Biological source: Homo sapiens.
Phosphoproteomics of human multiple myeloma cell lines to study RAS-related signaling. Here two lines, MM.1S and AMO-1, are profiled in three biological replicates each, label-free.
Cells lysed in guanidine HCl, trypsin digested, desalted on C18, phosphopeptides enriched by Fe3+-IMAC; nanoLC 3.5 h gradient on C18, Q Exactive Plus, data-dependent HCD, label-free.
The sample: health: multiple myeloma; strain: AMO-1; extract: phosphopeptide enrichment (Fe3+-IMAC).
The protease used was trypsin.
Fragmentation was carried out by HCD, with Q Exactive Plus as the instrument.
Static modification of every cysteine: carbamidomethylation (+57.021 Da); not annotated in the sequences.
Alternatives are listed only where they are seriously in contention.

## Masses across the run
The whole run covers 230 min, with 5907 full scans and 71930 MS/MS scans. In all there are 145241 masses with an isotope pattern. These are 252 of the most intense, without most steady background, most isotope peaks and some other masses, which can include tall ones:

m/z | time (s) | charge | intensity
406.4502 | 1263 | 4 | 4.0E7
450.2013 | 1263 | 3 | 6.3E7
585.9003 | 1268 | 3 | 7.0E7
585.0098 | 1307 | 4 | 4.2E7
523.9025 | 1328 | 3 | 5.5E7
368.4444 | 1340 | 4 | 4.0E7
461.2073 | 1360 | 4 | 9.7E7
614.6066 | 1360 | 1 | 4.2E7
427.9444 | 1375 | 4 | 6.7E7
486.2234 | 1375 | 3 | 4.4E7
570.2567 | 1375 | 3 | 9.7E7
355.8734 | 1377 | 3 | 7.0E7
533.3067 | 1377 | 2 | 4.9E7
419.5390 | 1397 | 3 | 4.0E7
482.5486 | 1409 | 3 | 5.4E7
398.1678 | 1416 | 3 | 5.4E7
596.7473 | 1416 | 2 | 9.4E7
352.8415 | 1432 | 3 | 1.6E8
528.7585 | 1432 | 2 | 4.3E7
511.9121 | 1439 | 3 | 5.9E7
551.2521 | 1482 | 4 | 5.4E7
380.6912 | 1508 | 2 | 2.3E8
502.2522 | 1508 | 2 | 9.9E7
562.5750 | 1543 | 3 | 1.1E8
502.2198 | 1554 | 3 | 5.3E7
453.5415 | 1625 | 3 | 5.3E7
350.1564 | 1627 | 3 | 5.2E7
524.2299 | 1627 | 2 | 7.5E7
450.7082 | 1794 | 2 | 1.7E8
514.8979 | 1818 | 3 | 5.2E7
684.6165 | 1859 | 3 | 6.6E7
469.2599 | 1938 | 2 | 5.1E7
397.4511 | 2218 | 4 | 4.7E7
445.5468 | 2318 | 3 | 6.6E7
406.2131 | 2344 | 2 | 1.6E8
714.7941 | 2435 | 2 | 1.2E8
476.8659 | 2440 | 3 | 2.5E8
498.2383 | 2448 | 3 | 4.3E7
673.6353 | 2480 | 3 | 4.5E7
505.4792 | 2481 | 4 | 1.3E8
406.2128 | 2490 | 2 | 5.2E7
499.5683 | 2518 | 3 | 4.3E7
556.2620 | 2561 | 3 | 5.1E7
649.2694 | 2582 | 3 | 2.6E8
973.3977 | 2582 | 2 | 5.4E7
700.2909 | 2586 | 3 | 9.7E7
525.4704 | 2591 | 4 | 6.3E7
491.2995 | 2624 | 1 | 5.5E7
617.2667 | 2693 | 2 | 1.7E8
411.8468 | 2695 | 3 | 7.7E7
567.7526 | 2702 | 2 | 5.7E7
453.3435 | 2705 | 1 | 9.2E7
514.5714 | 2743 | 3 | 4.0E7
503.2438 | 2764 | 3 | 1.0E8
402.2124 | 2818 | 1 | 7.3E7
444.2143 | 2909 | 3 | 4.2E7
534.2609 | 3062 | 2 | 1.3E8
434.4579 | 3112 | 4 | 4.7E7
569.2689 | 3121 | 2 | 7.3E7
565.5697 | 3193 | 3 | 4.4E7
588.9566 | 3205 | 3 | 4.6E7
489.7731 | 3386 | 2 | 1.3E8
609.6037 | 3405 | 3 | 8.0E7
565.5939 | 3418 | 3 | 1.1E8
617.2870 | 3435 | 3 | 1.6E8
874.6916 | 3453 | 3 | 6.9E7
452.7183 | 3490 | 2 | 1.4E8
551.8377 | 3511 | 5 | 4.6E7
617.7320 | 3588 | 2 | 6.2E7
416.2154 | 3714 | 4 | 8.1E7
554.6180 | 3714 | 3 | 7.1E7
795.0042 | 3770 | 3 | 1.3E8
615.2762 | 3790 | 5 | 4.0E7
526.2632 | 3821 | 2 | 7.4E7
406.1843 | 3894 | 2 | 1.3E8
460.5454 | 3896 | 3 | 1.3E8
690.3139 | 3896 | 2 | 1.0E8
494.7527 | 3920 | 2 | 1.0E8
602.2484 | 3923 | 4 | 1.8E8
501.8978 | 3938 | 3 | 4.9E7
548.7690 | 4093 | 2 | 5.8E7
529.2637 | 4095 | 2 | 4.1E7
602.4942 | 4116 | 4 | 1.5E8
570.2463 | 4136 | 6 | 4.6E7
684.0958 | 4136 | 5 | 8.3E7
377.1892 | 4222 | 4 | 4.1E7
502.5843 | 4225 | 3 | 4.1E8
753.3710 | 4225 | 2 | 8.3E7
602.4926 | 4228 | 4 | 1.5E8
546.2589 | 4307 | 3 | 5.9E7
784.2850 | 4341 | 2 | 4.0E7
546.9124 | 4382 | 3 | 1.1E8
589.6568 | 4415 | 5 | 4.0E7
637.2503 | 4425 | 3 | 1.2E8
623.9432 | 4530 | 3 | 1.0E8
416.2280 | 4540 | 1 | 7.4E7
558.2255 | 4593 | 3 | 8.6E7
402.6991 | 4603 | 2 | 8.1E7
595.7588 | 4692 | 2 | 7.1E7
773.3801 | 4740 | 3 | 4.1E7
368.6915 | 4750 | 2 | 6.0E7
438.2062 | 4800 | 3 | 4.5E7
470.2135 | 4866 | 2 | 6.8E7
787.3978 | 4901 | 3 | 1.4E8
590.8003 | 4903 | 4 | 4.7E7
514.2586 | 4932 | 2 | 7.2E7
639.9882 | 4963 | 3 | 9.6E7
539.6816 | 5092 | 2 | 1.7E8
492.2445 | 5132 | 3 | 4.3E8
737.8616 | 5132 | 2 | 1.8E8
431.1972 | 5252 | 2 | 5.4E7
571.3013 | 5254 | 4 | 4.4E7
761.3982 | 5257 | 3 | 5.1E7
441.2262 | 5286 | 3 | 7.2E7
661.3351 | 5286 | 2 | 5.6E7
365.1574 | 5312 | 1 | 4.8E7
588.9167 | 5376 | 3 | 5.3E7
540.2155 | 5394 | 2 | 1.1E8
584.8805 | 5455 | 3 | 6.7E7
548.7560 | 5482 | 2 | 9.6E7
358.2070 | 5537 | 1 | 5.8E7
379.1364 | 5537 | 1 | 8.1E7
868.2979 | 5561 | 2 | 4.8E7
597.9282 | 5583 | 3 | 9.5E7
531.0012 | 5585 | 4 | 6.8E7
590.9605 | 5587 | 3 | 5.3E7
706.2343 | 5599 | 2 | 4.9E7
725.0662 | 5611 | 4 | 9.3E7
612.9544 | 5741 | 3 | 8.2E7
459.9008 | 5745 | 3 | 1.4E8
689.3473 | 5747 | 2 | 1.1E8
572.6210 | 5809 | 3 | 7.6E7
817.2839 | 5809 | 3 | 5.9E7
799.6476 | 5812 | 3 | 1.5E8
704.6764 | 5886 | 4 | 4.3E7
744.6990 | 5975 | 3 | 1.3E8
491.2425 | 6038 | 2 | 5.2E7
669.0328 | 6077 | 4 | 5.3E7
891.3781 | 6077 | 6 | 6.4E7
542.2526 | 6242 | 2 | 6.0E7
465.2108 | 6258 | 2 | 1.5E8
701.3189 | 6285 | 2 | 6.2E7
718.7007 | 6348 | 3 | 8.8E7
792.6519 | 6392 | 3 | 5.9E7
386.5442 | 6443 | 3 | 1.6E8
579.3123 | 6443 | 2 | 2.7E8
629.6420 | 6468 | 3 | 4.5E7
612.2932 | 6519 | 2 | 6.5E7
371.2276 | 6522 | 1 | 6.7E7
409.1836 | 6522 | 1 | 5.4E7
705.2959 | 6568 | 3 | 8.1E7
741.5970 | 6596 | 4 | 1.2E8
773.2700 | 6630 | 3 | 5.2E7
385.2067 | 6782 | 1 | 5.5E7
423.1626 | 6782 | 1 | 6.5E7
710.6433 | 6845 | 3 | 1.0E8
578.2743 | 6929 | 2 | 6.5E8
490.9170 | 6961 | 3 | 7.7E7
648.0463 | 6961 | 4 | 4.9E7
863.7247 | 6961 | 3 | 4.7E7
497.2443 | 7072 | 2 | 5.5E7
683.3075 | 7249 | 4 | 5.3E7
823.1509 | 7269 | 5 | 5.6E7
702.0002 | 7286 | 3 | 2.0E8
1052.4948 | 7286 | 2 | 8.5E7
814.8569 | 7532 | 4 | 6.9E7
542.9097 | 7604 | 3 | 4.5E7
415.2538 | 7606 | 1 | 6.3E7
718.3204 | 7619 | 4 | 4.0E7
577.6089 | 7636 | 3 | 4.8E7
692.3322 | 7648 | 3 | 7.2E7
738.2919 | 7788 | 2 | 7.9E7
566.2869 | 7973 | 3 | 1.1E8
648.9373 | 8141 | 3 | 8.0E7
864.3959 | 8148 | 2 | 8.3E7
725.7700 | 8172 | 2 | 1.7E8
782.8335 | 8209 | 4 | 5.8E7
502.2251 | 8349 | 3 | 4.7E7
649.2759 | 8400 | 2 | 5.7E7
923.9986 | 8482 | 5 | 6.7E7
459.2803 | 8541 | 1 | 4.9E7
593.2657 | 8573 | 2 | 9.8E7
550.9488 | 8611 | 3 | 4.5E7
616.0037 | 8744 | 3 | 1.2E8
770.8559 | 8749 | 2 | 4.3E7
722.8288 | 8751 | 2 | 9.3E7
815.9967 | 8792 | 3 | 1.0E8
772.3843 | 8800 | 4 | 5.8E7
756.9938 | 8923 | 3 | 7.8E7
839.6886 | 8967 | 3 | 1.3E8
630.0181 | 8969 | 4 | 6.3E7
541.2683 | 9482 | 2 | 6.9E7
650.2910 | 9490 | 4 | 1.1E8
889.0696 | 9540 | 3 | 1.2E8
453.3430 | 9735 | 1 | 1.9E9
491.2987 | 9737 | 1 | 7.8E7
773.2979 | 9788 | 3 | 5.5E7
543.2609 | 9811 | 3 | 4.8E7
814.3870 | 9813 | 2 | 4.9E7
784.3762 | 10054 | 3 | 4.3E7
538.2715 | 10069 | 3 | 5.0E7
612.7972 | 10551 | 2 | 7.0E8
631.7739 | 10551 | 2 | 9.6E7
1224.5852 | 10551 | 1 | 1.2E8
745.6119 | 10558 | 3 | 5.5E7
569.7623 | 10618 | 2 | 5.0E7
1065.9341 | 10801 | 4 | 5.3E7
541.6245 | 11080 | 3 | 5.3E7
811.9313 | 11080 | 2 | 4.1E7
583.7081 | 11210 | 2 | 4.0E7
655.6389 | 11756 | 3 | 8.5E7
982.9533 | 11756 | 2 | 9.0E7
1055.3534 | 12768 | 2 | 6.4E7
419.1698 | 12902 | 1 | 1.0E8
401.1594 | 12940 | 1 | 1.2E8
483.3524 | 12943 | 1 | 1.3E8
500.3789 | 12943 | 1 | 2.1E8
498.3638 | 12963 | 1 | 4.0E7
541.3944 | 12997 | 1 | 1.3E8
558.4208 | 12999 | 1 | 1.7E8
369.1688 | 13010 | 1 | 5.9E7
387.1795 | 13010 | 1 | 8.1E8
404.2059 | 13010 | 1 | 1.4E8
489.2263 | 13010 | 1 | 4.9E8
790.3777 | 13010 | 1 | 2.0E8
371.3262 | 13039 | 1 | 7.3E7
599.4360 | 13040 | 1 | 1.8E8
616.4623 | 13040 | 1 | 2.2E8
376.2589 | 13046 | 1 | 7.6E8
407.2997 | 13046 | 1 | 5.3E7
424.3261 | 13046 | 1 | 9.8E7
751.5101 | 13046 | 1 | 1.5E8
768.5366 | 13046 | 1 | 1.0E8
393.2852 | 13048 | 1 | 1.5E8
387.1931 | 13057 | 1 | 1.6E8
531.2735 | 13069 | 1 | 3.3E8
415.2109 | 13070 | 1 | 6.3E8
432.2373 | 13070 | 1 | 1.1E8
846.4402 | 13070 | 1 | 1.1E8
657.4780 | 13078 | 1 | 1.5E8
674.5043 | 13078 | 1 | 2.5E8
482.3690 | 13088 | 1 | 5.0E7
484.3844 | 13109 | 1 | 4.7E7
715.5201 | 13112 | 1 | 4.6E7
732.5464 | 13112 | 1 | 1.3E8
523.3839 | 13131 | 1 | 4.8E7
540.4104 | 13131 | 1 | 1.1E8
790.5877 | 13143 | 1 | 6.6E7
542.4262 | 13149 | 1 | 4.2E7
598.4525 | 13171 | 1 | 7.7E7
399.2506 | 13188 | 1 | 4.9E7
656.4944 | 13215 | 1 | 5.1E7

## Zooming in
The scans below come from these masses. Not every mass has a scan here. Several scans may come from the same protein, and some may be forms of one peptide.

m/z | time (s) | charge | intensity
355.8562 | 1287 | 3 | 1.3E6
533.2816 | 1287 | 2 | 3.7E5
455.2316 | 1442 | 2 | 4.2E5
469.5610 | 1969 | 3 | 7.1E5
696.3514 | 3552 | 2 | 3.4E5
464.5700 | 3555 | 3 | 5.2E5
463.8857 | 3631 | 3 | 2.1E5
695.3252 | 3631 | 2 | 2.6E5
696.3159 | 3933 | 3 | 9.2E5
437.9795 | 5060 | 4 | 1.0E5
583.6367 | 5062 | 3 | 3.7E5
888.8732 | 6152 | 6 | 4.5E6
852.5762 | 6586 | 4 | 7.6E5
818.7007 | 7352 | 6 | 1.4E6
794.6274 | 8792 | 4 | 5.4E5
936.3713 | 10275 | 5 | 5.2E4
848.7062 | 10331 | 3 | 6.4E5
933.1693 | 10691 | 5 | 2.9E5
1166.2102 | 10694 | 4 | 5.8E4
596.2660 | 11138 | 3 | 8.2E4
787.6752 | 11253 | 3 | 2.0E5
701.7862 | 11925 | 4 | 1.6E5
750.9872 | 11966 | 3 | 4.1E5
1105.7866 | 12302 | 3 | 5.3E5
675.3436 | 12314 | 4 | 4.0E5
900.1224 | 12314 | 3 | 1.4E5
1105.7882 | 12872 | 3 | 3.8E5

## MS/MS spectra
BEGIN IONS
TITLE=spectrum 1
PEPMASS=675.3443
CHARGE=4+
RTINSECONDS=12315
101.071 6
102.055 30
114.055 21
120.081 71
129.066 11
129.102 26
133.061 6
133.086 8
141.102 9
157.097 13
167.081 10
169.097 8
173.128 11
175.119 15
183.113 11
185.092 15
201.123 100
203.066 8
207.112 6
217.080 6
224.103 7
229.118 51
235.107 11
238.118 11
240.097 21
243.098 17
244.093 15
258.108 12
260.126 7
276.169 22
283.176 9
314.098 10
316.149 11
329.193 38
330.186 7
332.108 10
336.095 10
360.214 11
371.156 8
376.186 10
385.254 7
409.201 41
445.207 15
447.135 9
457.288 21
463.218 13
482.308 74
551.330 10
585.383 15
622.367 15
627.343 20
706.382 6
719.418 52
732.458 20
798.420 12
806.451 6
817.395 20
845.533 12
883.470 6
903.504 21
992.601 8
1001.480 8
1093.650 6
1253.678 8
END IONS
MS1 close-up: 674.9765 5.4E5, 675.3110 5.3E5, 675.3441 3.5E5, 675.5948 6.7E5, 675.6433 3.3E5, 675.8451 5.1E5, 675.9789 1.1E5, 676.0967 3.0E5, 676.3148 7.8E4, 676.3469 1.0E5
Suggested sequence: [Acetyl]-AEQLS[Phospho]PGKAVDQVCTFLFKKPGR
Est. probability: 0.99
Also possible: n/a
Protein: E3 ubiquitin-protein ligase RNF113A (RNF113A, O15541)
Annotation: 101.07 [imm Q]; 102.06 [imm E]; 114.06 [b1]; 120.08 [imm F]; 175.12 [y1]; 243.10 [b2]; 283.18 [int PGK]; 329.19 [y3]; 371.16 [b3]; 457.29 [y4]; 585.38 [y5]; 627.34 [y10++]; 798.42 [y13++]; 845.53 [y7]; 883.47 [y15++]; 992.60 [y8]; 1093.65 [y9]; 1253.68 [y10]

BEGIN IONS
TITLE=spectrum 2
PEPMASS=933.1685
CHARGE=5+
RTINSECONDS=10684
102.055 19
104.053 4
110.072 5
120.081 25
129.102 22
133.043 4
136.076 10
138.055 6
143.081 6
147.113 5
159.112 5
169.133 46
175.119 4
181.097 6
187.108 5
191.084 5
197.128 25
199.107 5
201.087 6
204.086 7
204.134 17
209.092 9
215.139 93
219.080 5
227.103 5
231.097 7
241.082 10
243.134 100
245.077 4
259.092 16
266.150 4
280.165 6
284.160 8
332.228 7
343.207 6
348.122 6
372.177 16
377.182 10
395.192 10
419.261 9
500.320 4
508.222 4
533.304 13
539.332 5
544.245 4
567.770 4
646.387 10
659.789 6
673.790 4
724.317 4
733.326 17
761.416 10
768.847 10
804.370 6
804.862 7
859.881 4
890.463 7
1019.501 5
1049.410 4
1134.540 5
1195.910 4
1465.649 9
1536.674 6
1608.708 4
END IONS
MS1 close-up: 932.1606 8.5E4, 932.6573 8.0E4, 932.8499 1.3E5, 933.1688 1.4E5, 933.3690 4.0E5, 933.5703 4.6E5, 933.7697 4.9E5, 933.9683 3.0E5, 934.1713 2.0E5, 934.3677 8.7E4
Suggested sequence: IEEPVSMEMDNHMSDKDESCYDNAEAAFS[Phospho]DDEEDLNSKGK
Est. probability: 0.90
Also possible: n/a
Protein: Integrator complex subunit 3 (INTS3, Q68E01)
Annotation: 102.06 [imm E]; 104.05 [imm M]; 110.07 [imm H]; 120.08 [imm F]; 129.10 [y1-H2O]; 133.04 [imm C(cam)]; 136.08 [imm Y]; 143.08 [int AA]; 147.11 [y1]; 169.13 [int PV-CO]; 187.11 [y2-NH3]; 191.08 [int SM-CO]; 197.13 [int PV]; 199.11 [int EP-CO]; 201.09 [int AE]; 204.13 [y2]; 209.09 [int EP-H2O]; 215.14 [a2]; 219.08 [int SM]; 227.10 [int EP]; 231.10 [int EE-CO]; 241.08 [int EE-H2O]; 243.13 [b2]; 245.08 [int DE]; 259.09 [int EE]; 266.15 [int PVS-H2O]; 284.16 [int PVS]; 332.23 [y3]; 348.12 [int SME]; 372.18 [b3]; 419.26 [y4]; 533.30 [y5]; 544.25 [int PVSME]; 567.77 [y10++]; 646.39 [y6]; 659.79 [y12-H3PO4++]; 733.33 [y13-H3PO4++]; 761.42 [y7]; 768.85 [y14-H3PO4++]; 804.37 [y15-H3PO4++]; 890.46 [y8]; 1019.50 [y9]; 1134.54 [y10]; 1465.65 [y13-H3PO4]; 1536.67 [y14-H3PO4]

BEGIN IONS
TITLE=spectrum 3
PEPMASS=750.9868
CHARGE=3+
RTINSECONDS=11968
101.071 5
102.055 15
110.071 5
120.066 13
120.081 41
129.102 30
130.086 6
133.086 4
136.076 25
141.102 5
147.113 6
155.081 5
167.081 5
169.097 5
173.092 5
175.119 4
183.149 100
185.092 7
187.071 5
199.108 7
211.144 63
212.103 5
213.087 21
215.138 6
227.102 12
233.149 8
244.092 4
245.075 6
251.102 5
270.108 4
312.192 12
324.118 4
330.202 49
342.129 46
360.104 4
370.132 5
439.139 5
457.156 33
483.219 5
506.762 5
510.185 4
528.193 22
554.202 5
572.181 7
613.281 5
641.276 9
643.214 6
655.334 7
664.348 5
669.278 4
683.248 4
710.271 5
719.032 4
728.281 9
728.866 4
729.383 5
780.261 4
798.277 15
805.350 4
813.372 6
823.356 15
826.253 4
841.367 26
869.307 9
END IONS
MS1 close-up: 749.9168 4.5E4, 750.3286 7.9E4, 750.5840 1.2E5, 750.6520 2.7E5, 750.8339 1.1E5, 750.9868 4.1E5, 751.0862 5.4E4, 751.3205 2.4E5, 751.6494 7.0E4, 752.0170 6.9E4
Suggested sequence: ATGEGGAS[Phospho]DLPEDPDEDAIPIT as its M+1 isotope
Est. probability: 0.85
Also possible: n/a
Protein: E3 ubiquitin-protein ligase RNF113A (RNF113A, O15541)
Annotation: 102.06 [y1-H2O]; 120.07 [y1]; 155.08 [b2-H2O]; 173.09 [b2]; 212.10 [b3-H2O]; 215.14 [y2-H2O]; 233.15 [y2]; 312.19 [y3-H2O]; 330.20 [y3]; 728.28 [b9-H3PO4]; 826.25 [b9]; 841.37 [b10-H3PO4]

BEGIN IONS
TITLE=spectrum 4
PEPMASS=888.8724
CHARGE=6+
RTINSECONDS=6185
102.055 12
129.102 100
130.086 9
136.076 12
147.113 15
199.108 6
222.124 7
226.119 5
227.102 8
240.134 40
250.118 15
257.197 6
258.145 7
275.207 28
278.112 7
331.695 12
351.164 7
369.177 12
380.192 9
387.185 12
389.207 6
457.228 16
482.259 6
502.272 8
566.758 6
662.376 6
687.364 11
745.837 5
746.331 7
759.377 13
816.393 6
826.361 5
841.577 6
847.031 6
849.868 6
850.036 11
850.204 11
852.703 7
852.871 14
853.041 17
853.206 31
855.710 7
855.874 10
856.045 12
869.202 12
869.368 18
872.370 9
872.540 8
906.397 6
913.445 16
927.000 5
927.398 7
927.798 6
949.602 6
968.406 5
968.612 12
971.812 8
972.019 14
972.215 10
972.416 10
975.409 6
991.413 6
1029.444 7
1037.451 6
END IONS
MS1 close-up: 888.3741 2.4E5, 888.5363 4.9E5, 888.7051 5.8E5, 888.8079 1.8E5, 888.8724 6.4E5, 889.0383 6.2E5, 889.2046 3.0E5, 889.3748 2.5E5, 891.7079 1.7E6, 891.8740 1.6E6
Suggested sequence: none found

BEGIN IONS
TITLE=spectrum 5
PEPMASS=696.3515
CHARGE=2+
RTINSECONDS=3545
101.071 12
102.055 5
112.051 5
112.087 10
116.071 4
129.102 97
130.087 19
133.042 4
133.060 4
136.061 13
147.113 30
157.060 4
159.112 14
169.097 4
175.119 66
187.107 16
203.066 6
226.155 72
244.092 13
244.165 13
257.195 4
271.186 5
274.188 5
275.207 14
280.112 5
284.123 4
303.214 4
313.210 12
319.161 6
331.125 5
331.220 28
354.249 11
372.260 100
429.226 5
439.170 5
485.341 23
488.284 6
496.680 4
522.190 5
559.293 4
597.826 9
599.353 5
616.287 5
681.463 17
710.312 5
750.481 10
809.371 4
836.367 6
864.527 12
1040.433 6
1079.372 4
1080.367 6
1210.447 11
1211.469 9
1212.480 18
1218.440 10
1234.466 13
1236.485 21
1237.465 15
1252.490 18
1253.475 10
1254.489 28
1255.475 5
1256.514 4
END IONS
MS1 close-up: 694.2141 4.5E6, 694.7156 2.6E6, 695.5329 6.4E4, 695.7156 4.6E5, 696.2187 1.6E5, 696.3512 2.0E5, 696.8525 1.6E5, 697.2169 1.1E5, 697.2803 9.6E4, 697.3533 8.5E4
Suggested sequence: VSDQNS[Phospho]PVLPKK
Est. probability: 0.99
Also possible: n/a
Protein: Ubiquitin carboxyl-terminal hydrolase 24 (USP24, Q9UPU5)
Annotation: 101.07 [imm Q]; 129.10 [y1-H2O]; 130.09 [y1-NH3]; 147.11 [y1]; 159.11 [a2]; 169.10 [b2-H2O]; 187.11 [b2]; 257.20 [y2-H2O]; 275.21 [y2]; 284.12 [b3-H2O]; 331.13 [int SDQ]; 354.25 [y3-H2O]; 372.26 [y3]; 485.34 [y4]; 597.83 [y11-H3PO4++]; 681.46 [y6]; 710.31 [b7-H3PO4]; 750.48 [y7-H3PO4]; 809.37 [b8-H3PO4]; 864.53 [y8-H3PO4]

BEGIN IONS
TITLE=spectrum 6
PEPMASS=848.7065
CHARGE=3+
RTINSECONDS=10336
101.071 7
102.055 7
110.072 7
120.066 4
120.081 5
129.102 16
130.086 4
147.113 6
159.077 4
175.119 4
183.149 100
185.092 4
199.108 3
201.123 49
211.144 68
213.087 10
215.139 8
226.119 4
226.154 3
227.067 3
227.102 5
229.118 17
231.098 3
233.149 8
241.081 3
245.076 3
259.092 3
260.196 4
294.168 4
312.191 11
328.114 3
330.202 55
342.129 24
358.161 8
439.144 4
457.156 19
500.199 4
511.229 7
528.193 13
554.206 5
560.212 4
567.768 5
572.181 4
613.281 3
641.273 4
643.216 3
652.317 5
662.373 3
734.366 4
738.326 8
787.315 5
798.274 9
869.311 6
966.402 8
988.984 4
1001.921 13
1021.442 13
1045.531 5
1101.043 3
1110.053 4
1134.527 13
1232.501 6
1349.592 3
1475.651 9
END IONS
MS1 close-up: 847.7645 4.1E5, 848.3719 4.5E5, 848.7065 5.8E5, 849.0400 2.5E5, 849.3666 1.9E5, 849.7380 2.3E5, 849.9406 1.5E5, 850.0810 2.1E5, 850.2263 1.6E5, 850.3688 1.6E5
Suggested sequence: HRATGEGGAS[Phospho]DLPEDPDEDAIPIT as its M+1 isotope
Est. probability: 0.90
Also possible: n/a
Protein: E3 ubiquitin-protein ligase RNF113A (RNF113A, O15541)
Annotation: 102.06 [y1-H2O]; 110.07 [imm H]; 120.07 [y1]; 215.14 [y2-H2O]; 233.15 [y2]; 294.17 [b2]; 312.19 [y3-H2O]; 328.11 [int DPD]; 330.20 [y3]; 342.13 [int PED]; 457.16 [int EDPD]; 511.23 [b11-H3PO4++]; 528.19 [int PDEDA]; 554.21 [int PEDPD]; 560.21 [b11++]; 567.77 [b12-H3PO4++]; 641.27 [int PDEDAI]; 652.32 [b6]; 738.33 [b15-H3PO4++]; 787.32 [b15++]; 966.40 [b19-H3PO4++]; 1001.92 [b20-H3PO4++]; 1021.44 [b11-H3PO4]; 1134.53 [b12-H3PO4]; 1232.50 [b12]; 1475.65 [b15-H3PO4]

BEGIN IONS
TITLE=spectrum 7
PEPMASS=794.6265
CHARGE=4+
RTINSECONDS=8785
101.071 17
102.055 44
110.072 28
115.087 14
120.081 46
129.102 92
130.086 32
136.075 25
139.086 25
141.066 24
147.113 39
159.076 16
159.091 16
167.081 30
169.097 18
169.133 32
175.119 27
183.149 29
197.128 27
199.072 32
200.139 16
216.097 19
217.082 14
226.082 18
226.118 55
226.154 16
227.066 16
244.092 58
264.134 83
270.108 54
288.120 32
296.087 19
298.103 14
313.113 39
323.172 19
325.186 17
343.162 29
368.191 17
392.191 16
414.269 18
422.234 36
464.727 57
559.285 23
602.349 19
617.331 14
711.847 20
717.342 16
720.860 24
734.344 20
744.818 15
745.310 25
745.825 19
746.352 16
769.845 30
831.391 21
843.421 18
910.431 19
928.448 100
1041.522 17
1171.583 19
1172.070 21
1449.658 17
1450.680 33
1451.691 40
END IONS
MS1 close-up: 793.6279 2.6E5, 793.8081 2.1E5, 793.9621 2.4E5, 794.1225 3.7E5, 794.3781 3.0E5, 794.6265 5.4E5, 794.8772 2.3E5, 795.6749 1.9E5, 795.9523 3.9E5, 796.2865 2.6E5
Suggested sequence: NES[Phospho]PPQVPVYNNSHKDVFLPNSAHSTSK as its M+2 isotope
Est. probability: 0.85
Also possible: n/a
Protein: CASP8-associated protein 2 (CASP8AP2, Q9UKL3)
Annotation: 101.07 [imm Q]; 102.06 [imm E]; 110.07 [imm H]; 120.08 [imm F]; 129.10 [y1-H2O]; 130.09 [y1-NH3]; 136.08 [imm Y]; 147.11 [y1]; 216.10 [a2]; 226.08 [b2-H2O]; 227.07 [b2-NH3]; 244.09 [b2]; 313.11 [b3-H3PO4]; 323.17 [int PPQ]; 325.19 [int PQV]; 464.73 [y9++]; 559.29 [y5]; 717.34 [y7]; 734.34 [b7-H3PO4]; 831.39 [y8]; 910.43 [y9-H2O]; 928.45 [y9]; 1041.52 [y10]; 1171.58 [y21++]

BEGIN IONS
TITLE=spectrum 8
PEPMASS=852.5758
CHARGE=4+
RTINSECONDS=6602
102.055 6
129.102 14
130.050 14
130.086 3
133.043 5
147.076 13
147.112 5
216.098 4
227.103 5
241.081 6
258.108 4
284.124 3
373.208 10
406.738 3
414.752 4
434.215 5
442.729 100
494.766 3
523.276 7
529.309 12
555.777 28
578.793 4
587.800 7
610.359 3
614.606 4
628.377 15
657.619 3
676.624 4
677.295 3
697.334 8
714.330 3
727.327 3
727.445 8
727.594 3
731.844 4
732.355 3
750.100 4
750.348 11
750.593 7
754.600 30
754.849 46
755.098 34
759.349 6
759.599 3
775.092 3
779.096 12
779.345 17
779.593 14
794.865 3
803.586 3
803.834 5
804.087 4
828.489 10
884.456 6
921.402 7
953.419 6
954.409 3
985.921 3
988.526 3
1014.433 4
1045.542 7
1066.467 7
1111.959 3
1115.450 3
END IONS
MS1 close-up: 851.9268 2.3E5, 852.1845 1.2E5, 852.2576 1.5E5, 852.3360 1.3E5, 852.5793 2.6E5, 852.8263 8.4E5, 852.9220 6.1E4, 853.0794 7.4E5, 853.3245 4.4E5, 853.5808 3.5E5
Suggested sequence: RKRPACDPEPGES[Phospho]GS[Phospho]S[Phospho]S[Phospho]DEGCTVVRPEK
Est. probability: 0.85
Also possible: n/a
Protein: E3 ubiquitin-protein ligase RNF113A (RNF113A, O15541)
Annotation: 102.06 [imm E]; 129.10 [y1-H2O]; 130.09 [y1-NH3]; 133.04 [imm C(cam)]; 147.11 [y1]; 227.10 [int PE]; 284.12 [int EPG]; 373.21 [y3]; 414.75 [y7++]; 434.22 [b7-NH3++]; 442.73 [b7++]; 494.77 [y8++]; 523.28 [y9++]; 529.31 [y4]; 555.78 [b9++]; 578.79 [y10-H2O++]; 587.80 [y10++]; 628.38 [y5]; 697.33 [b12++]; 727.45 [y6]; 731.84 [b13-H3PO4++]; 828.49 [y7]; 884.46 [b7]; 988.53 [y8]; 1045.54 [y9]

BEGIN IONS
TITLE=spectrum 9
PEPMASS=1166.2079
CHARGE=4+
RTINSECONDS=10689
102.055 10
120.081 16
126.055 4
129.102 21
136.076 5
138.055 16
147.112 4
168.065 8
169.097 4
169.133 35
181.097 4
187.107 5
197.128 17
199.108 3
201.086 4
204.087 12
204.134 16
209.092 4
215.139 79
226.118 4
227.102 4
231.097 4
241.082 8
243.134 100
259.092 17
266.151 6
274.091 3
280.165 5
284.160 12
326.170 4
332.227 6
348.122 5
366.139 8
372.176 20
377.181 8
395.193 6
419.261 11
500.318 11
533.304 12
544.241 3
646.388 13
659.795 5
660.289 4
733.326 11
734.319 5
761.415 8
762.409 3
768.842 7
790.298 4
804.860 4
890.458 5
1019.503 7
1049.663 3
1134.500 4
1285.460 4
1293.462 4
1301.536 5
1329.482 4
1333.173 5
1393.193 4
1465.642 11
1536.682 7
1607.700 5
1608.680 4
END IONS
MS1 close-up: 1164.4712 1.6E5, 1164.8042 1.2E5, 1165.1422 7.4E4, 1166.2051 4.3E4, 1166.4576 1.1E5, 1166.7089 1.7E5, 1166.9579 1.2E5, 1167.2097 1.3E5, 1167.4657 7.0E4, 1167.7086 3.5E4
Same neutral mass as scan 2, in a different charge state and at about the same time. The peaks in common include that scan's y2, y3, y4, y5, y6, y7, y8 and y9.
Suggested sequence: IEEPVSMEMDNHMSDKDESCYDNAEAAFS[Phospho]DDEEDLNSKGK
Est. probability: 0.90
Also possible: n/a
Protein: Integrator complex subunit 3 (INTS3, Q68E01)
Annotation: 102.06 [imm E]; 120.08 [imm F]; 129.10 [y1-H2O]; 136.08 [imm Y]; 147.11 [y1]; 169.13 [int PV-CO]; 187.11 [y2-NH3]; 197.13 [int PV]; 199.11 [int EP-CO]; 201.09 [int AE]; 204.13 [y2]; 209.09 [int EP-H2O]; 215.14 [a2]; 227.10 [int EP]; 231.10 [int EE-CO]; 241.08 [int EE-H2O]; 243.13 [b2]; 259.09 [int EE]; 266.15 [int PVS-H2O]; 284.16 [int PVS]; 326.17 [int EPV]; 332.23 [y3]; 348.12 [int SME]; 372.18 [b3]; 419.26 [y4]; 533.30 [y5]; 544.24 [int PVSME]; 646.39 [y6]; 659.80 [y12-H3PO4++]; 733.33 [y13-H3PO4++]; 761.42 [y7]; 768.84 [y14-H3PO4++]; 890.46 [y8]; 1019.50 [y9]; 1465.64 [y13-H3PO4]; 1536.68 [y14-H3PO4]

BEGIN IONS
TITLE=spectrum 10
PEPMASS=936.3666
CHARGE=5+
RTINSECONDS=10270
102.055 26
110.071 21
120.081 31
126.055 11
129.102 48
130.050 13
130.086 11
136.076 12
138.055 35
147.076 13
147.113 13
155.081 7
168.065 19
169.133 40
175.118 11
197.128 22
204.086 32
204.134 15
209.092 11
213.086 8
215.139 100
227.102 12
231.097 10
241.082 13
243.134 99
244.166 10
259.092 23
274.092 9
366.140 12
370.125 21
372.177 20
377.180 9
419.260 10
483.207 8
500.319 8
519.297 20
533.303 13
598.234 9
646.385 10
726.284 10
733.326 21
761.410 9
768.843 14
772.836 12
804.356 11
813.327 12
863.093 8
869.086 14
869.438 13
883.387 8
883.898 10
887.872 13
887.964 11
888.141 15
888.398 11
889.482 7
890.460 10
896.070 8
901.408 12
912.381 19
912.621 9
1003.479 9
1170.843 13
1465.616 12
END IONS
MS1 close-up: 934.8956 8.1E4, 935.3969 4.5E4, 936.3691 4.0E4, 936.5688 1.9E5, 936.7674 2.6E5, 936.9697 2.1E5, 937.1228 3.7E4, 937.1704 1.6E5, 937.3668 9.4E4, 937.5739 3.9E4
Suggested sequence: IEEPVSM[Oxidation]EMDNHMSDKDESCYDNAEAAFS[Phospho]DDEEDLNSKGK
Est. probability: 0.35
Also possible: IEEPVSMEM[Oxidation]DNHMSDKDESCYDNAEAAFS[Phospho]DDEEDLNSKGK (0.30); IEEPVSMEMDNHM[Oxidation]SDKDESCYDNAEAAFS[Phospho]DDEEDLNSKGK (0.25)
Protein: Integrator complex subunit 3 (INTS3, Q68E01)
Annotation for the first candidate: 102.06 [imm E]; 110.07 [imm H]; 120.08 [imm F]; 129.10 [y1-H2O]; 130.09 [y1-NH3]; 136.08 [imm Y]; 147.11 [y1]; 204.13 [y2]; 215.14 [a2]; 243.13 [b2]; 372.18 [b3]; 419.26 [y4]; 533.30 [y5]; 646.39 [y6]; 733.33 [y13-H3PO4++]; 761.41 [y7]; 768.84 [y14-H3PO4++]; 804.36 [y15-H3PO4++]; 890.46 [y8]

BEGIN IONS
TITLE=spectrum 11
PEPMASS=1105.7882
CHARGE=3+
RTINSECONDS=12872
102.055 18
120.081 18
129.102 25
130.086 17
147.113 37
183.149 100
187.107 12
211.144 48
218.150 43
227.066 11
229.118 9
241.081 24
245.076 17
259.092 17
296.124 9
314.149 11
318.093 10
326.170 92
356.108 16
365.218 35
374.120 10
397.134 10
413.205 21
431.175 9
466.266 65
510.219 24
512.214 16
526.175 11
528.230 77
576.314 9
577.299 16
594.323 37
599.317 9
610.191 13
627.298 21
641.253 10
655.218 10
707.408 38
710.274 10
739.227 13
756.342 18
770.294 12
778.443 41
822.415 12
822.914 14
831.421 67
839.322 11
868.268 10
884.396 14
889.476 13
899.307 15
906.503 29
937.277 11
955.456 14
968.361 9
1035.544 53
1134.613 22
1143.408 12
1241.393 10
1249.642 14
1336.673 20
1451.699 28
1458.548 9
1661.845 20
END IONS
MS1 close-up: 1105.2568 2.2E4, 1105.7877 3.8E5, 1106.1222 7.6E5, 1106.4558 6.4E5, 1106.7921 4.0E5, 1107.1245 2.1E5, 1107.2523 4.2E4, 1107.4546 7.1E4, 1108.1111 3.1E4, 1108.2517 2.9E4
Suggested sequence: ES[Phospho]PFS[Phospho]SEEEEEDVPLDSDVEQALQTFAK
Est. probability: 0.65
Also possible: ES[Phospho]PFSS[Phospho]EEEEEDVPLDSDVEQALQTFAK (0.25); ESPFS[Phospho]S[Phospho]EEEEEDVPLDSDVEQALQTFAK (0.05)
Protein: [F-actin]-monooxygenase MICAL1 (MICAL1, Q8TDZ2)
Annotation for the first candidate: 102.06 [a1]; 120.08 [imm F]; 129.10 [y1-H2O]; 130.09 [y1-NH3]; 147.11 [y1]; 183.15 [int PL-CO]; 211.14 [int PL]; 218.15 [y2]; 227.07 [int ED-H2O]; 229.12 [int LD]; 241.08 [int EE-H2O]; 245.08 [int ED]; 259.09 [int EE]; 296.12 [b3-H3PO4]; 318.09 [int DSD]; 326.17 [int PLD]; 356.11 [int EED-H2O]; 365.22 [y3]; 374.12 [int EED]; 413.21 [int PLDS]; 431.18 [int LDSD]; 466.27 [y4]; 528.23 [int PLDSD]; 576.31 [y5-H2O]; 577.30 [y5-NH3]; 594.32 [y5]; 610.19 [b5-H3PO4]; 627.30 [int PLDSDV]; 707.41 [y6]; 778.44 [y7]; 822.42 [y15-H2O++]; 822.91 [y15-NH3++]; 831.42 [y15++]; 889.48 [y8-NH3]; 906.50 [y8]; 1035.54 [y9]; 1134.61 [y10]; 1249.64 [y11]; 1336.67 [y12]; 1451.70 [y13]; 1661.85 [y15]

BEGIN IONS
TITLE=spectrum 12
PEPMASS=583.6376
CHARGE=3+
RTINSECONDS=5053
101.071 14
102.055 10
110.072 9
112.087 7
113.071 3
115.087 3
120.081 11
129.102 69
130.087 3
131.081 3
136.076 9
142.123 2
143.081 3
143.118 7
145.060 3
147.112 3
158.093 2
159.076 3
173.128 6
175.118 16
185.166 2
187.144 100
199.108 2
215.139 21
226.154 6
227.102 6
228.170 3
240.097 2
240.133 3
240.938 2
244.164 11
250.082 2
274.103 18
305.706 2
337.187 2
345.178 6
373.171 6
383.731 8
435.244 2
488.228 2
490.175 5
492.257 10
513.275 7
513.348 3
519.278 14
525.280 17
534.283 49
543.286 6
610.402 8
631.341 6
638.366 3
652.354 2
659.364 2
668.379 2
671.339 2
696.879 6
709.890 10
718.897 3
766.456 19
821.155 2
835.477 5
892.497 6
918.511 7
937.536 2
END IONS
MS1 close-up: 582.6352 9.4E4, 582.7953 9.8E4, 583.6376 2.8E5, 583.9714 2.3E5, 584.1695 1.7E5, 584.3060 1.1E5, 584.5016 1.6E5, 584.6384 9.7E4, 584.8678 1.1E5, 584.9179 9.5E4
Suggested sequence: TLTGDVKTS[Phospho]PPRTAPK
Est. probability: 0.85
Also possible: n/a
Protein: AKT-interacting protein (AKTIP, Q9H8T0)
Annotation: 112.09 [imm R-NH3]; 129.10 [y1-H2O]; 130.09 [y1-NH3]; 147.11 [y1]; 187.14 [a2]; 215.14 [b2]; 226.15 [y2-H2O]; 244.16 [y2]; 274.10 [int TGD]; 373.17 [int TGDV]; 383.73 [y7++]; 631.34 [y11++]; 718.90 [y14-H3PO4++]; 766.46 [y7]; 835.48 [y8-H3PO4]

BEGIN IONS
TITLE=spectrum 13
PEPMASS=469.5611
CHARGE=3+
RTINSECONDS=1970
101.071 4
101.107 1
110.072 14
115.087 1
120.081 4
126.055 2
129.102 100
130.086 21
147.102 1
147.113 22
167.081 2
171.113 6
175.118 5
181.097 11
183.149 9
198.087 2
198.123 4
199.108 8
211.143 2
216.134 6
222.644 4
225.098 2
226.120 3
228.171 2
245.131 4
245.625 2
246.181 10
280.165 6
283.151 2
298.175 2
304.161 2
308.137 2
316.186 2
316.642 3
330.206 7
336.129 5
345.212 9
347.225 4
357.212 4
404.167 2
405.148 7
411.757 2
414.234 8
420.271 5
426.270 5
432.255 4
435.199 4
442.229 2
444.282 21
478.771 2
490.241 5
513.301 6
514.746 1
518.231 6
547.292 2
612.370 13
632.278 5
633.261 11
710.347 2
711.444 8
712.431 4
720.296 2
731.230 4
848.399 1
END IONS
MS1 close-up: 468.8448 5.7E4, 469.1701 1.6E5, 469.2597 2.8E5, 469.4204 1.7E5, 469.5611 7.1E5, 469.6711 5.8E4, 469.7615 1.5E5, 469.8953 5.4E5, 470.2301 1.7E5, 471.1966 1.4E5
Suggested sequence: QSHS[Phospho]LDSKPTVK
Est. probability: 0.95
Also possible: n/a
Protein: Rho GTPase-activating protein 31 (ARHGAP31, Q2M1Z3)
Annotation: 101.07 [a1]; 101.11 [imm K]; 110.07 [imm H]; 129.10 [y1-H2O]; 130.09 [y1-NH3]; 147.11 [y1]; 198.09 [b2-H2O]; 222.64 [y4++]; 228.17 [y2-H2O]; 246.18 [y2]; 280.17 [int PTV-H2O]; 298.18 [int PTV]; 330.21 [y6++]; 336.13 [b3-NH3]; 347.23 [y3]; 414.23 [int SKPT]; 426.27 [y4-H2O]; 444.28 [y4]; 478.77 [y9-H3PO4++]; 731.23 [b6-NH3]

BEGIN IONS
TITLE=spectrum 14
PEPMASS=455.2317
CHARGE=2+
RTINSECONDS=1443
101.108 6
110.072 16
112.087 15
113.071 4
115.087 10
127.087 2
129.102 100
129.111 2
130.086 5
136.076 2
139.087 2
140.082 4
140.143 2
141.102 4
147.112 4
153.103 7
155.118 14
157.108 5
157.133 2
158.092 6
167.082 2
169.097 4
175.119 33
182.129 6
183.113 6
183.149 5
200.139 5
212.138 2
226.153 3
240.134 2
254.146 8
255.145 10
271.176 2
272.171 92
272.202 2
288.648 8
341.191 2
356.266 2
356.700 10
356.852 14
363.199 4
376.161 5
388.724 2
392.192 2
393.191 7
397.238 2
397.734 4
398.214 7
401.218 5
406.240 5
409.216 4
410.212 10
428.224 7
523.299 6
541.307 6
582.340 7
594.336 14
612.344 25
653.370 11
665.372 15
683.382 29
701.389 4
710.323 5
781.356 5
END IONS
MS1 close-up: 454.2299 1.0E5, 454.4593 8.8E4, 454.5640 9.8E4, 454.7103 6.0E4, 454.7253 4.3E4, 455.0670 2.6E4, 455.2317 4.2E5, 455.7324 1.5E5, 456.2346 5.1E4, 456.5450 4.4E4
Suggested sequence: KAALSS[Phospho]PR
Est. probability: 0.95
Also possible: n/a
Protein: Integrator complex subunit 3 (INTS3, Q68E01)
Annotation: 101.11 [a1]; 112.09 [imm R-NH3]; 157.11 [y1-H2O]; 158.09 [y1-NH3]; 175.12 [y1]; 182.13 [b2-H2O]; 183.11 [b2-NH3]; 200.14 [b2]; 254.15 [b3-NH3]; 255.15 [y2-NH3]; 271.18 [b3]; 272.17 [y2]; 341.19 [y3-H3PO4]; 406.24 [precursor-H3PO4++]; 428.22 [y4-H3PO4]; 541.31 [y5-H3PO4]; 612.34 [y6-H3PO4]; 683.38 [y7-H3PO4]; 710.32 [y6]; 781.36 [y7]

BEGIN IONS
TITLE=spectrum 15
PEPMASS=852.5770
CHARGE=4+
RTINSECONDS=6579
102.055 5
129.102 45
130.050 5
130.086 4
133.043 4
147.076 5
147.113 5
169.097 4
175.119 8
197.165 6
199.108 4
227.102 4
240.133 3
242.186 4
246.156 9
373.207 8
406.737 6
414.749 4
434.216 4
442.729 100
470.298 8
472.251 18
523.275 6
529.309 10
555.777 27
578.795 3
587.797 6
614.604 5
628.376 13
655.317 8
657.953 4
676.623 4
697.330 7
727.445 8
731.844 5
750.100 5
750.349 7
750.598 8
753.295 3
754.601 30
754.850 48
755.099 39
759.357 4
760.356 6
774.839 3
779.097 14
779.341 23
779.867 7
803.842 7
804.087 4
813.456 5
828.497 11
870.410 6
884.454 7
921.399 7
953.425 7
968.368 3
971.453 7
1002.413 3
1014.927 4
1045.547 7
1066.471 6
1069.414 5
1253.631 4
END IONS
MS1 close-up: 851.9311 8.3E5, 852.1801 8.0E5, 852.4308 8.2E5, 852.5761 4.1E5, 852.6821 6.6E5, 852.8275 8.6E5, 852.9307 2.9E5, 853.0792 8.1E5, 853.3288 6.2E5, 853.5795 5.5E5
Same precursor as scan 8 and at about the same time. The peaks in common include that scan's y4, y5, y6, y7, y7++, y9, y9++ and y10++.
Suggested sequence: RKRPACDPEPGES[Phospho]GS[Phospho]S[Phospho]S[Phospho]DEGCTVVRPEK
Est. probability: 0.85
Also possible: n/a
Protein: E3 ubiquitin-protein ligase RNF113A (RNF113A, O15541)
Annotation: 102.06 [imm E]; 129.10 [y1-H2O]; 130.09 [y1-NH3]; 133.04 [imm C(cam)]; 147.11 [y1]; 373.21 [y3]; 414.75 [y7++]; 434.22 [b7-NH3++]; 442.73 [b7++]; 523.28 [y9++]; 529.31 [y4]; 555.78 [b9++]; 578.80 [y10-H2O++]; 587.80 [y10++]; 628.38 [y5]; 697.33 [b12++]; 727.45 [y6]; 731.84 [b13-H3PO4++]; 760.36 [b14-H3PO4++]; 828.50 [y7]; 884.45 [b7]; 1045.55 [y9]

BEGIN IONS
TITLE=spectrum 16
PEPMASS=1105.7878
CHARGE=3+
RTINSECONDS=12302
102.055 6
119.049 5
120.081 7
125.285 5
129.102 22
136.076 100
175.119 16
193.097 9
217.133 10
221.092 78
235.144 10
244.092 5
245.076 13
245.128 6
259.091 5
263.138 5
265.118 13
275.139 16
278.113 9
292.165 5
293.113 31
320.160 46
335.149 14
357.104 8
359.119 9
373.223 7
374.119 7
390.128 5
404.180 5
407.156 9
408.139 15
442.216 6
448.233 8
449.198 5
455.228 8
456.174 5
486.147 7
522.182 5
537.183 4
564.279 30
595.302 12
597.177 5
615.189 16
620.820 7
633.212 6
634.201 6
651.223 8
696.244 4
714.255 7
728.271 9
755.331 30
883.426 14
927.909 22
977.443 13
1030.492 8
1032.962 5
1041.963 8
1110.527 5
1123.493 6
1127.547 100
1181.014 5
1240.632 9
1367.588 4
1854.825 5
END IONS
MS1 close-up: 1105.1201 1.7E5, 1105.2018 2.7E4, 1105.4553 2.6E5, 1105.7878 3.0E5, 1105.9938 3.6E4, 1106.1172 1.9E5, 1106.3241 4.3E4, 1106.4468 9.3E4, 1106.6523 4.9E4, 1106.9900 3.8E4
Suggested sequence: YGVYEDENYEVGS[Phospho]DDEEIPFKCFICR as its M+2 isotope
Est. probability: 0.75
Also possible: YGVYEDEN[Deamidated]YEVGS[Phospho]DDEEIPFKCFICR as its M+1 isotope (0.20)
Protein: E3 ubiquitin-protein ligase RNF113A (RNF113A, O15541)
Annotation for the first candidate: 102.06 [imm E]; 120.08 [imm F]; 136.08 [imm Y]; 175.12 [y1]; 193.10 [a2]; 217.13 [int PF-CO]; 221.09 [b2]; 235.14 [int VY-CO]; 244.09 [int EN]; 245.08 [int ED]; 245.13 [int PF]; 259.09 [int EE]; 263.14 [int VY]; 265.12 [int YE-CO]; 278.11 [int NY]; 292.17 [a3]; 293.11 [int YE]; 320.16 [b3]; 335.15 [y2]; 359.12 [int DEN]; 373.22 [int PFK]; 374.12 [int EDE]; 390.13 [int YED-H2O]; 407.16 [int ENY]; 408.14 [int YED]; 442.22 [y6++]; 448.23 [y3]; 522.18 [int DENY]; 537.18 [int YEDE]; 564.28 [y8++]; 595.30 [y4]; 620.82 [y9++]; 755.33 [y5]; 883.43 [y6]; 927.91 [y15-H3PO4++]; 977.44 [y16-H3PO4++]; 1030.49 [y7]; 1041.96 [y17-H3PO4++]; 1110.53 [y8-NH3]; 1123.49 [y18-H3PO4++]; 1127.55 [y8]; 1240.63 [y9]; 1854.83 [y15-H3PO4]

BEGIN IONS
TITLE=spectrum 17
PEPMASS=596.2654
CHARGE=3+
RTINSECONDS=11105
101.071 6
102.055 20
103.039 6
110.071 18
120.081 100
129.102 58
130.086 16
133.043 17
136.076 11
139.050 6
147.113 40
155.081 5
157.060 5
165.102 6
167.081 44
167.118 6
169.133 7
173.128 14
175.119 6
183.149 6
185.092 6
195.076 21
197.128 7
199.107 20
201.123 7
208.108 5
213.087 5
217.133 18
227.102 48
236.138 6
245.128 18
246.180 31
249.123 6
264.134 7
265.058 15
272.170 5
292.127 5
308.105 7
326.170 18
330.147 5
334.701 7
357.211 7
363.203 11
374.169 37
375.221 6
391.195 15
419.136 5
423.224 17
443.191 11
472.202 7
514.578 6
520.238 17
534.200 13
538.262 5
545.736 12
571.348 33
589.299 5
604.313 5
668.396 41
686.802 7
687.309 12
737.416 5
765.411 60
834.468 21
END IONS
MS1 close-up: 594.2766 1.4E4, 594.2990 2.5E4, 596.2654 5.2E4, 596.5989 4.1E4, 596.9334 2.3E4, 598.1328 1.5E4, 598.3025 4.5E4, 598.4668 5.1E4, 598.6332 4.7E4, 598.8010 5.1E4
Suggested sequence: FPEFCSSPS[Phospho]PPVEVK
Est. probability: 0.70
Also possible: FPEFCSS[Phospho]PSPPVEVK (0.20); FPEFCS[Phospho]SPSPPVEVK (0.05)
Protein: Integrator complex subunit 3 (INTS3, Q68E01)
Annotation for the first candidate: 102.06 [imm E]; 120.08 [imm F]; 129.10 [y1-H2O]; 130.09 [y1-NH3]; 133.04 [imm C(cam)]; 147.11 [y1]; 217.13 [a2]; 245.13 [b2]; 246.18 [y2]; 326.17 [int PVE]; 334.70 [y6++]; 357.21 [y3-H2O]; 374.17 [b3]; 375.22 [y3]; 423.22 [int PPVE]; 534.20 [int PEFC]; 571.35 [y5]; 668.40 [y6]; 737.42 [y7-H3PO4]; 834.47 [y8-H3PO4]

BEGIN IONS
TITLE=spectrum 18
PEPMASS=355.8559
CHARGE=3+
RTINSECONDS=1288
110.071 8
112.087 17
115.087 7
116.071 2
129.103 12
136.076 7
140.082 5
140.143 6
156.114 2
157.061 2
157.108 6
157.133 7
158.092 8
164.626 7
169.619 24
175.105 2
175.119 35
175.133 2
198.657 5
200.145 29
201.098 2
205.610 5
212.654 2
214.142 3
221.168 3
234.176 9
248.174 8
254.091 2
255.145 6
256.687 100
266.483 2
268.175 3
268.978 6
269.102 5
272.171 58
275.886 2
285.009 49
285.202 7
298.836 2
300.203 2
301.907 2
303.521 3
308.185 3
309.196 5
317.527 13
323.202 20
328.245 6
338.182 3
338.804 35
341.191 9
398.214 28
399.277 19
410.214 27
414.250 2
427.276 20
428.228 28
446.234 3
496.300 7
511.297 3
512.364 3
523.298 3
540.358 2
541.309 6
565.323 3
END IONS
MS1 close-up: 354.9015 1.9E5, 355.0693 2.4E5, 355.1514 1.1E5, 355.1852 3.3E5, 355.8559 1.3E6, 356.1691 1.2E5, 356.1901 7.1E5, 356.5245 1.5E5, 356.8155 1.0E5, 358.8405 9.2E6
Compared with scan 14, the neutral mass is about 156.10 Da heavier. Shared peaks include that scan's y1 and y2. Shifted by that mass: scan 14's b3 to 427.28 (b4 here).
Suggested sequence: RKAALSS[Phospho]PR
Est. probability: 0.90
Also possible: RKAALS[Phospho]SPR (0.10)
Protein: Integrator complex subunit 3 (INTS3, Q68E01)
Annotation for the first candidate: 112.09 [imm R-NH3]; 157.11 [y1-H2O]; 158.09 [y1-NH3]; 169.62 [b3-H2O++]; 175.12 [y1]; 214.14 [b4++]; 255.15 [y2-NH3]; 268.18 [b2-NH3]; 272.17 [y2]; 285.20 [b2]; 323.20 [precursor-H3PO4+++]; 328.25 [a3]; 341.19 [y3-H3PO4]; 427.28 [b4]; 428.23 [y4-H3PO4]; 512.36 [a5]; 540.36 [b5]; 541.31 [y5-H3PO4]

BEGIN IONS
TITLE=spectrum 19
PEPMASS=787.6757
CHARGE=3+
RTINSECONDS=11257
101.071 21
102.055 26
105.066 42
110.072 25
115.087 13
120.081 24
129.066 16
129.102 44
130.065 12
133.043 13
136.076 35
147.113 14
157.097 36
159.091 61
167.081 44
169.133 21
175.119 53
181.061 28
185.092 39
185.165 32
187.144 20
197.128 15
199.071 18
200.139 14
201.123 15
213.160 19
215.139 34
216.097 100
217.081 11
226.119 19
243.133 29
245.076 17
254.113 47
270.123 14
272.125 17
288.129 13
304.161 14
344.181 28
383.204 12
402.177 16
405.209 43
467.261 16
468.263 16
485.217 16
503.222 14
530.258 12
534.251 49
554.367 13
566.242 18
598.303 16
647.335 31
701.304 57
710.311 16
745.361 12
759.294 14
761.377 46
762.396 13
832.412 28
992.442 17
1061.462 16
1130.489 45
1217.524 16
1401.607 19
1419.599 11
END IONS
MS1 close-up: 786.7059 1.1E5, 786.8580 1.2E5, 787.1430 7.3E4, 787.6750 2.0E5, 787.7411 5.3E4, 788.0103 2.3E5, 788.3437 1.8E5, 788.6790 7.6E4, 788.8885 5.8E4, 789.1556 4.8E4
Suggested sequence: SQWTLEVPSSSS[Phospho]CANLETER
Est. probability: 0.70
Also possible: SQWTLEVPSSS[Phospho]SCANLETER (0.10); SQWTLEVPSS[Phospho]SSCANLETER (0.10); SQWTLEVPS[Phospho]SSSCANLETER (0.05)
Protein: Rho GTPase-activating protein 31 (ARHGAP31, Q2M1Z3)
Annotation for the first candidate: 101.07 [imm Q]; 102.06 [imm E]; 133.04 [imm C(cam)]; 159.09 [imm W]; 175.12 [y1]; 199.07 [b2-NH3]; 216.10 [b2]; 254.11 [int PSS-H2O]; 272.13 [int PSS]; 304.16 [y2]; 344.18 [int TLE]; 402.18 [b3]; 405.21 [y3]; 485.22 [b4-H2O]; 503.22 [b4]; 530.26 [int WTLE]; 534.25 [y4]; 598.30 [b5-H2O]; 647.34 [y5]; 710.31 [y13-H3PO4++]; 759.29 [y13++]; 761.38 [y6]; 832.41 [y7]; 992.44 [y8]; 1061.46 [y9-H3PO4]; 1419.60 [y13-H3PO4]

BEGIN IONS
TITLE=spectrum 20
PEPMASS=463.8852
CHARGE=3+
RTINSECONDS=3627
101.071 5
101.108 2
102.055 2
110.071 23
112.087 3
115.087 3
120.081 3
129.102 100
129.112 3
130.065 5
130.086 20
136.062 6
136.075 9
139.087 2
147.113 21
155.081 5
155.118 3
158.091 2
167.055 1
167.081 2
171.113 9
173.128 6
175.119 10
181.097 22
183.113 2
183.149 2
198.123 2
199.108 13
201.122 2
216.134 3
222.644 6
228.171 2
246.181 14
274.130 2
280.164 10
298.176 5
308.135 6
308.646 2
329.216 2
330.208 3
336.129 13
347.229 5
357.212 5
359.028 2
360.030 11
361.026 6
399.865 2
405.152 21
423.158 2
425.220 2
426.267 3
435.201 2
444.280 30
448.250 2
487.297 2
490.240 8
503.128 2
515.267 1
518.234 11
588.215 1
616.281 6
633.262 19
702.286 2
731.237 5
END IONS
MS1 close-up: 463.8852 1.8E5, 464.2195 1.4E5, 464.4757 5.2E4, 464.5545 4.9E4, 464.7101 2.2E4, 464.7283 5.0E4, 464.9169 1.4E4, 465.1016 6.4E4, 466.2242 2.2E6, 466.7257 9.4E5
Relative to scan 13, the neutral mass is about 17.03 Da lighter. Shared peaks include that scan's y1, y2, y3, y4, y4++ and y6++.
Suggested sequence: [Gln->pyro-Glu]-QSHS[Phospho]LDSKPTVK
Est. probability: 0.90
Also possible: [Gln->pyro-Glu]-QS[Phospho]HSLDSKPTVK (0.10)
Protein: Rho GTPase-activating protein 31 (ARHGAP31, Q2M1Z3)
Annotation for the first candidate: 101.07 [imm Q]; 101.11 [imm K]; 110.07 [imm H]; 129.10 [y1-H2O]; 130.09 [y1-NH3]; 147.11 [y1]; 171.11 [int PT-CO]; 173.13 [int TV-CO]; 181.10 [int PT-H2O]; 183.11 [int TV-H2O]; 198.12 [int SK-H2O]; 199.11 [int PT]; 201.12 [int TV]; 216.13 [int SK]; 222.64 [y4++]; 228.17 [y2-H2O]; 246.18 [y2]; 280.16 [int PTV-H2O]; 298.18 [int PTV]; 308.14 [a3]; 329.22 [y3-H2O]; 330.21 [y6++]; 336.13 [b3]; 347.23 [y3]; 405.15 [b4-H3PO4]; 426.27 [y4-H2O]; 444.28 [y4]; 503.13 [b4]; 518.23 [b5-H3PO4]; 633.26 [b6-H3PO4]; 731.24 [b6]

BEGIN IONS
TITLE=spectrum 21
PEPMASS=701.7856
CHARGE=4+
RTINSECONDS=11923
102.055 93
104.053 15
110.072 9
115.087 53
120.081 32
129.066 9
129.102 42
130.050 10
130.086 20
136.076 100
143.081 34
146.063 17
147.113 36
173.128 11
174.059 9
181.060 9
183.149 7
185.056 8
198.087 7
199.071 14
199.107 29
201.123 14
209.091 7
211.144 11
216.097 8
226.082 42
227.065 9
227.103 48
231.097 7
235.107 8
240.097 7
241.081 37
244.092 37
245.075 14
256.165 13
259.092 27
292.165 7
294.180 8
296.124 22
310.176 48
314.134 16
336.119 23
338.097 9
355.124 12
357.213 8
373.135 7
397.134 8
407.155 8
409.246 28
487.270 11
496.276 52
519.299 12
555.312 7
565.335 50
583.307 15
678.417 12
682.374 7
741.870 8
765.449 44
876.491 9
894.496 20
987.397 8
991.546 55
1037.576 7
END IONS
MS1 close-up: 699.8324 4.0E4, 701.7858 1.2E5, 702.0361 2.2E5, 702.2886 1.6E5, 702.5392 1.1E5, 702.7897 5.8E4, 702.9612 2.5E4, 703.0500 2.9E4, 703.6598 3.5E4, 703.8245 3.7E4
Suggested sequence: AAYGDLS[Phospho]S[Phospho]EEEEENEPESLGVVYK
Est. probability: 0.60
Also possible: AAY[Phospho]GDLS[Phospho]SEEEEENEPESLGVVYK (0.20); AAY[Phospho]GDLSS[Phospho]EEEEENEPESLGVVYK (0.15)
Protein: E3 ubiquitin-protein ligase RNF113A (RNF113A, O15541)
Annotation for the first candidate: 102.06 [imm E]; 115.09 [a2]; 129.10 [y1-H2O]; 130.09 [y1-NH3]; 136.08 [imm Y]; 143.08 [b2]; 147.11 [y1]; 173.13 [int SL-CO]; 199.11 [int EP-CO]; 201.12 [int SL]; 209.09 [int EP-H2O]; 216.10 [int EN-CO]; 226.08 [int EN-H2O]; 227.10 [int EP]; 231.10 [int EE-CO]; 235.11 [int AY]; 241.08 [int EE-H2O]; 244.09 [int EN]; 256.17 [int GVV]; 259.09 [int EE]; 292.17 [y2-H2O]; 296.12 [int PES-H2O]; 310.18 [y2]; 314.13 [int PES]; 336.12 [int YGD]; 355.12 [int EEN-H2O]; 357.21 [int SLGV]; 373.14 [int EEN]; 407.16 [int AYGD]; 409.25 [y3]; 487.27 [y9-H2O++]; 496.28 [y9++]; 565.34 [y5]; 583.31 [int PESLGV]; 678.42 [y6]; 765.45 [y7]; 894.50 [y8]; 991.55 [y9]

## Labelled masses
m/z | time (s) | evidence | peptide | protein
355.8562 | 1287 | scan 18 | RKAALSS[Phospho]PR (site uncertain) | INTS3
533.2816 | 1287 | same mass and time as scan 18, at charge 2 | RKAALSS[Phospho]PR (site uncertain) | INTS3
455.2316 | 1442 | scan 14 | KAALSS[Phospho]PR | INTS3
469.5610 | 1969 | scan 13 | QSHS[Phospho]LDSKPTVK | ARHGAP31
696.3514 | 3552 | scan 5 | VSDQNS[Phospho]PVLPKK | USP24
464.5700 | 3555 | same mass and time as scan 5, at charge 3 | VSDQNS[Phospho]PVLPKK | USP24
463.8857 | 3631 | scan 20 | [Gln->pyro-Glu]-QSHS[Phospho]LDSKPTVK (site uncertain) | ARHGAP31
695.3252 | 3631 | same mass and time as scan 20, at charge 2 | [Gln->pyro-Glu]-QSHS[Phospho]LDSKPTVK (site uncertain) | ARHGAP31
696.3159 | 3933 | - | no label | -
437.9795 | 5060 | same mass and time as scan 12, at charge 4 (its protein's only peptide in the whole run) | TLTGDVKTS[Phospho]PPRTAPK | AKTIP (rests on one peptide)
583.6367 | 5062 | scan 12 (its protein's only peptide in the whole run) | TLTGDVKTS[Phospho]PPRTAPK | AKTIP (rests on one peptide)
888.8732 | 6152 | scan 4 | no label | -
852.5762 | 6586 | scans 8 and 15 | RKRPACDPEPGES[Phospho]GS[Phospho]S[Phospho]S[Phospho]DEGCTVVRPEK | RNF113A
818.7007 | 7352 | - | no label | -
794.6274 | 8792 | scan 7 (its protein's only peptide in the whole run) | NES[Phospho]PPQVPVYNNSHKDVFLPNSAHSTSK as its M+2 isotope | CASP8AP2 (rests on one peptide)
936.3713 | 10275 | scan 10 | IEEPVSM[Oxidation]EMDNHMSDKDESCYDNAEAAFS[Phospho]DDEEDLNSKGK (site uncertain) | INTS3
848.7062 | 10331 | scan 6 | HRATGEGGAS[Phospho]DLPEDPDEDAIPIT as its M+1 isotope | RNF113A
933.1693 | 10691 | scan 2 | IEEPVSMEMDNHMSDKDESCYDNAEAAFS[Phospho]DDEEDLNSKGK | INTS3
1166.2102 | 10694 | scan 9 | IEEPVSMEMDNHMSDKDESCYDNAEAAFS[Phospho]DDEEDLNSKGK | INTS3
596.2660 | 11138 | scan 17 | FPEFCSSPS[Phospho]PPVEVK (site uncertain) | INTS3
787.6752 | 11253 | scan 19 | SQWTLEVPSSSS[Phospho]CANLETER (site uncertain) | ARHGAP31
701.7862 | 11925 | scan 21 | AAYGDLS[Phospho]S[Phospho]EEEEENEPESLGVVYK (site uncertain) | RNF113A
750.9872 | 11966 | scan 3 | ATGEGGAS[Phospho]DLPEDPDEDAIPIT as its M+1 isotope | RNF113A
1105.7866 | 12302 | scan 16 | YGVYEDENYEVGS[Phospho]DDEEIPFKCFICR as its M+2 isotope (uncertain) | RNF113A
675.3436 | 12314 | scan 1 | [Acetyl]-AEQLS[Phospho]PGKAVDQVCTFLFKKPGR | RNF113A
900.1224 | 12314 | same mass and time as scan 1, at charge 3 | [Acetyl]-AEQLS[Phospho]PGKAVDQVCTFLFKKPGR | RNF113A
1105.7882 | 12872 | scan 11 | ES[Phospho]PFS[Phospho]SEEEEEDVPLDSDVEQALQTFAK (site uncertain) | MICAL1

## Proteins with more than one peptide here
- Scans 1, 3, 6, 8, 15, 16 and 21: 6 peptides of E3 ubiquitin-protein ligase RNF113A (RNF113A, O15541). These scans cover residues 2-24, 31-58, 78-101, 241-266 and 320-343 of its 343 residues.
- Scans 2, 9, 10, 14, 17 and 18: 4 peptides of Integrator complex subunit 3 (INTS3, Q68E01). These scans cover residues 494-548 and 989-997 of its 1043 residues.
- Scans 13, 19 and 20: 2 peptides of Rho GTPase-activating protein 31 (ARHGAP31, Q2M1Z3). These scans cover residues 951-982 of its 1444 residues.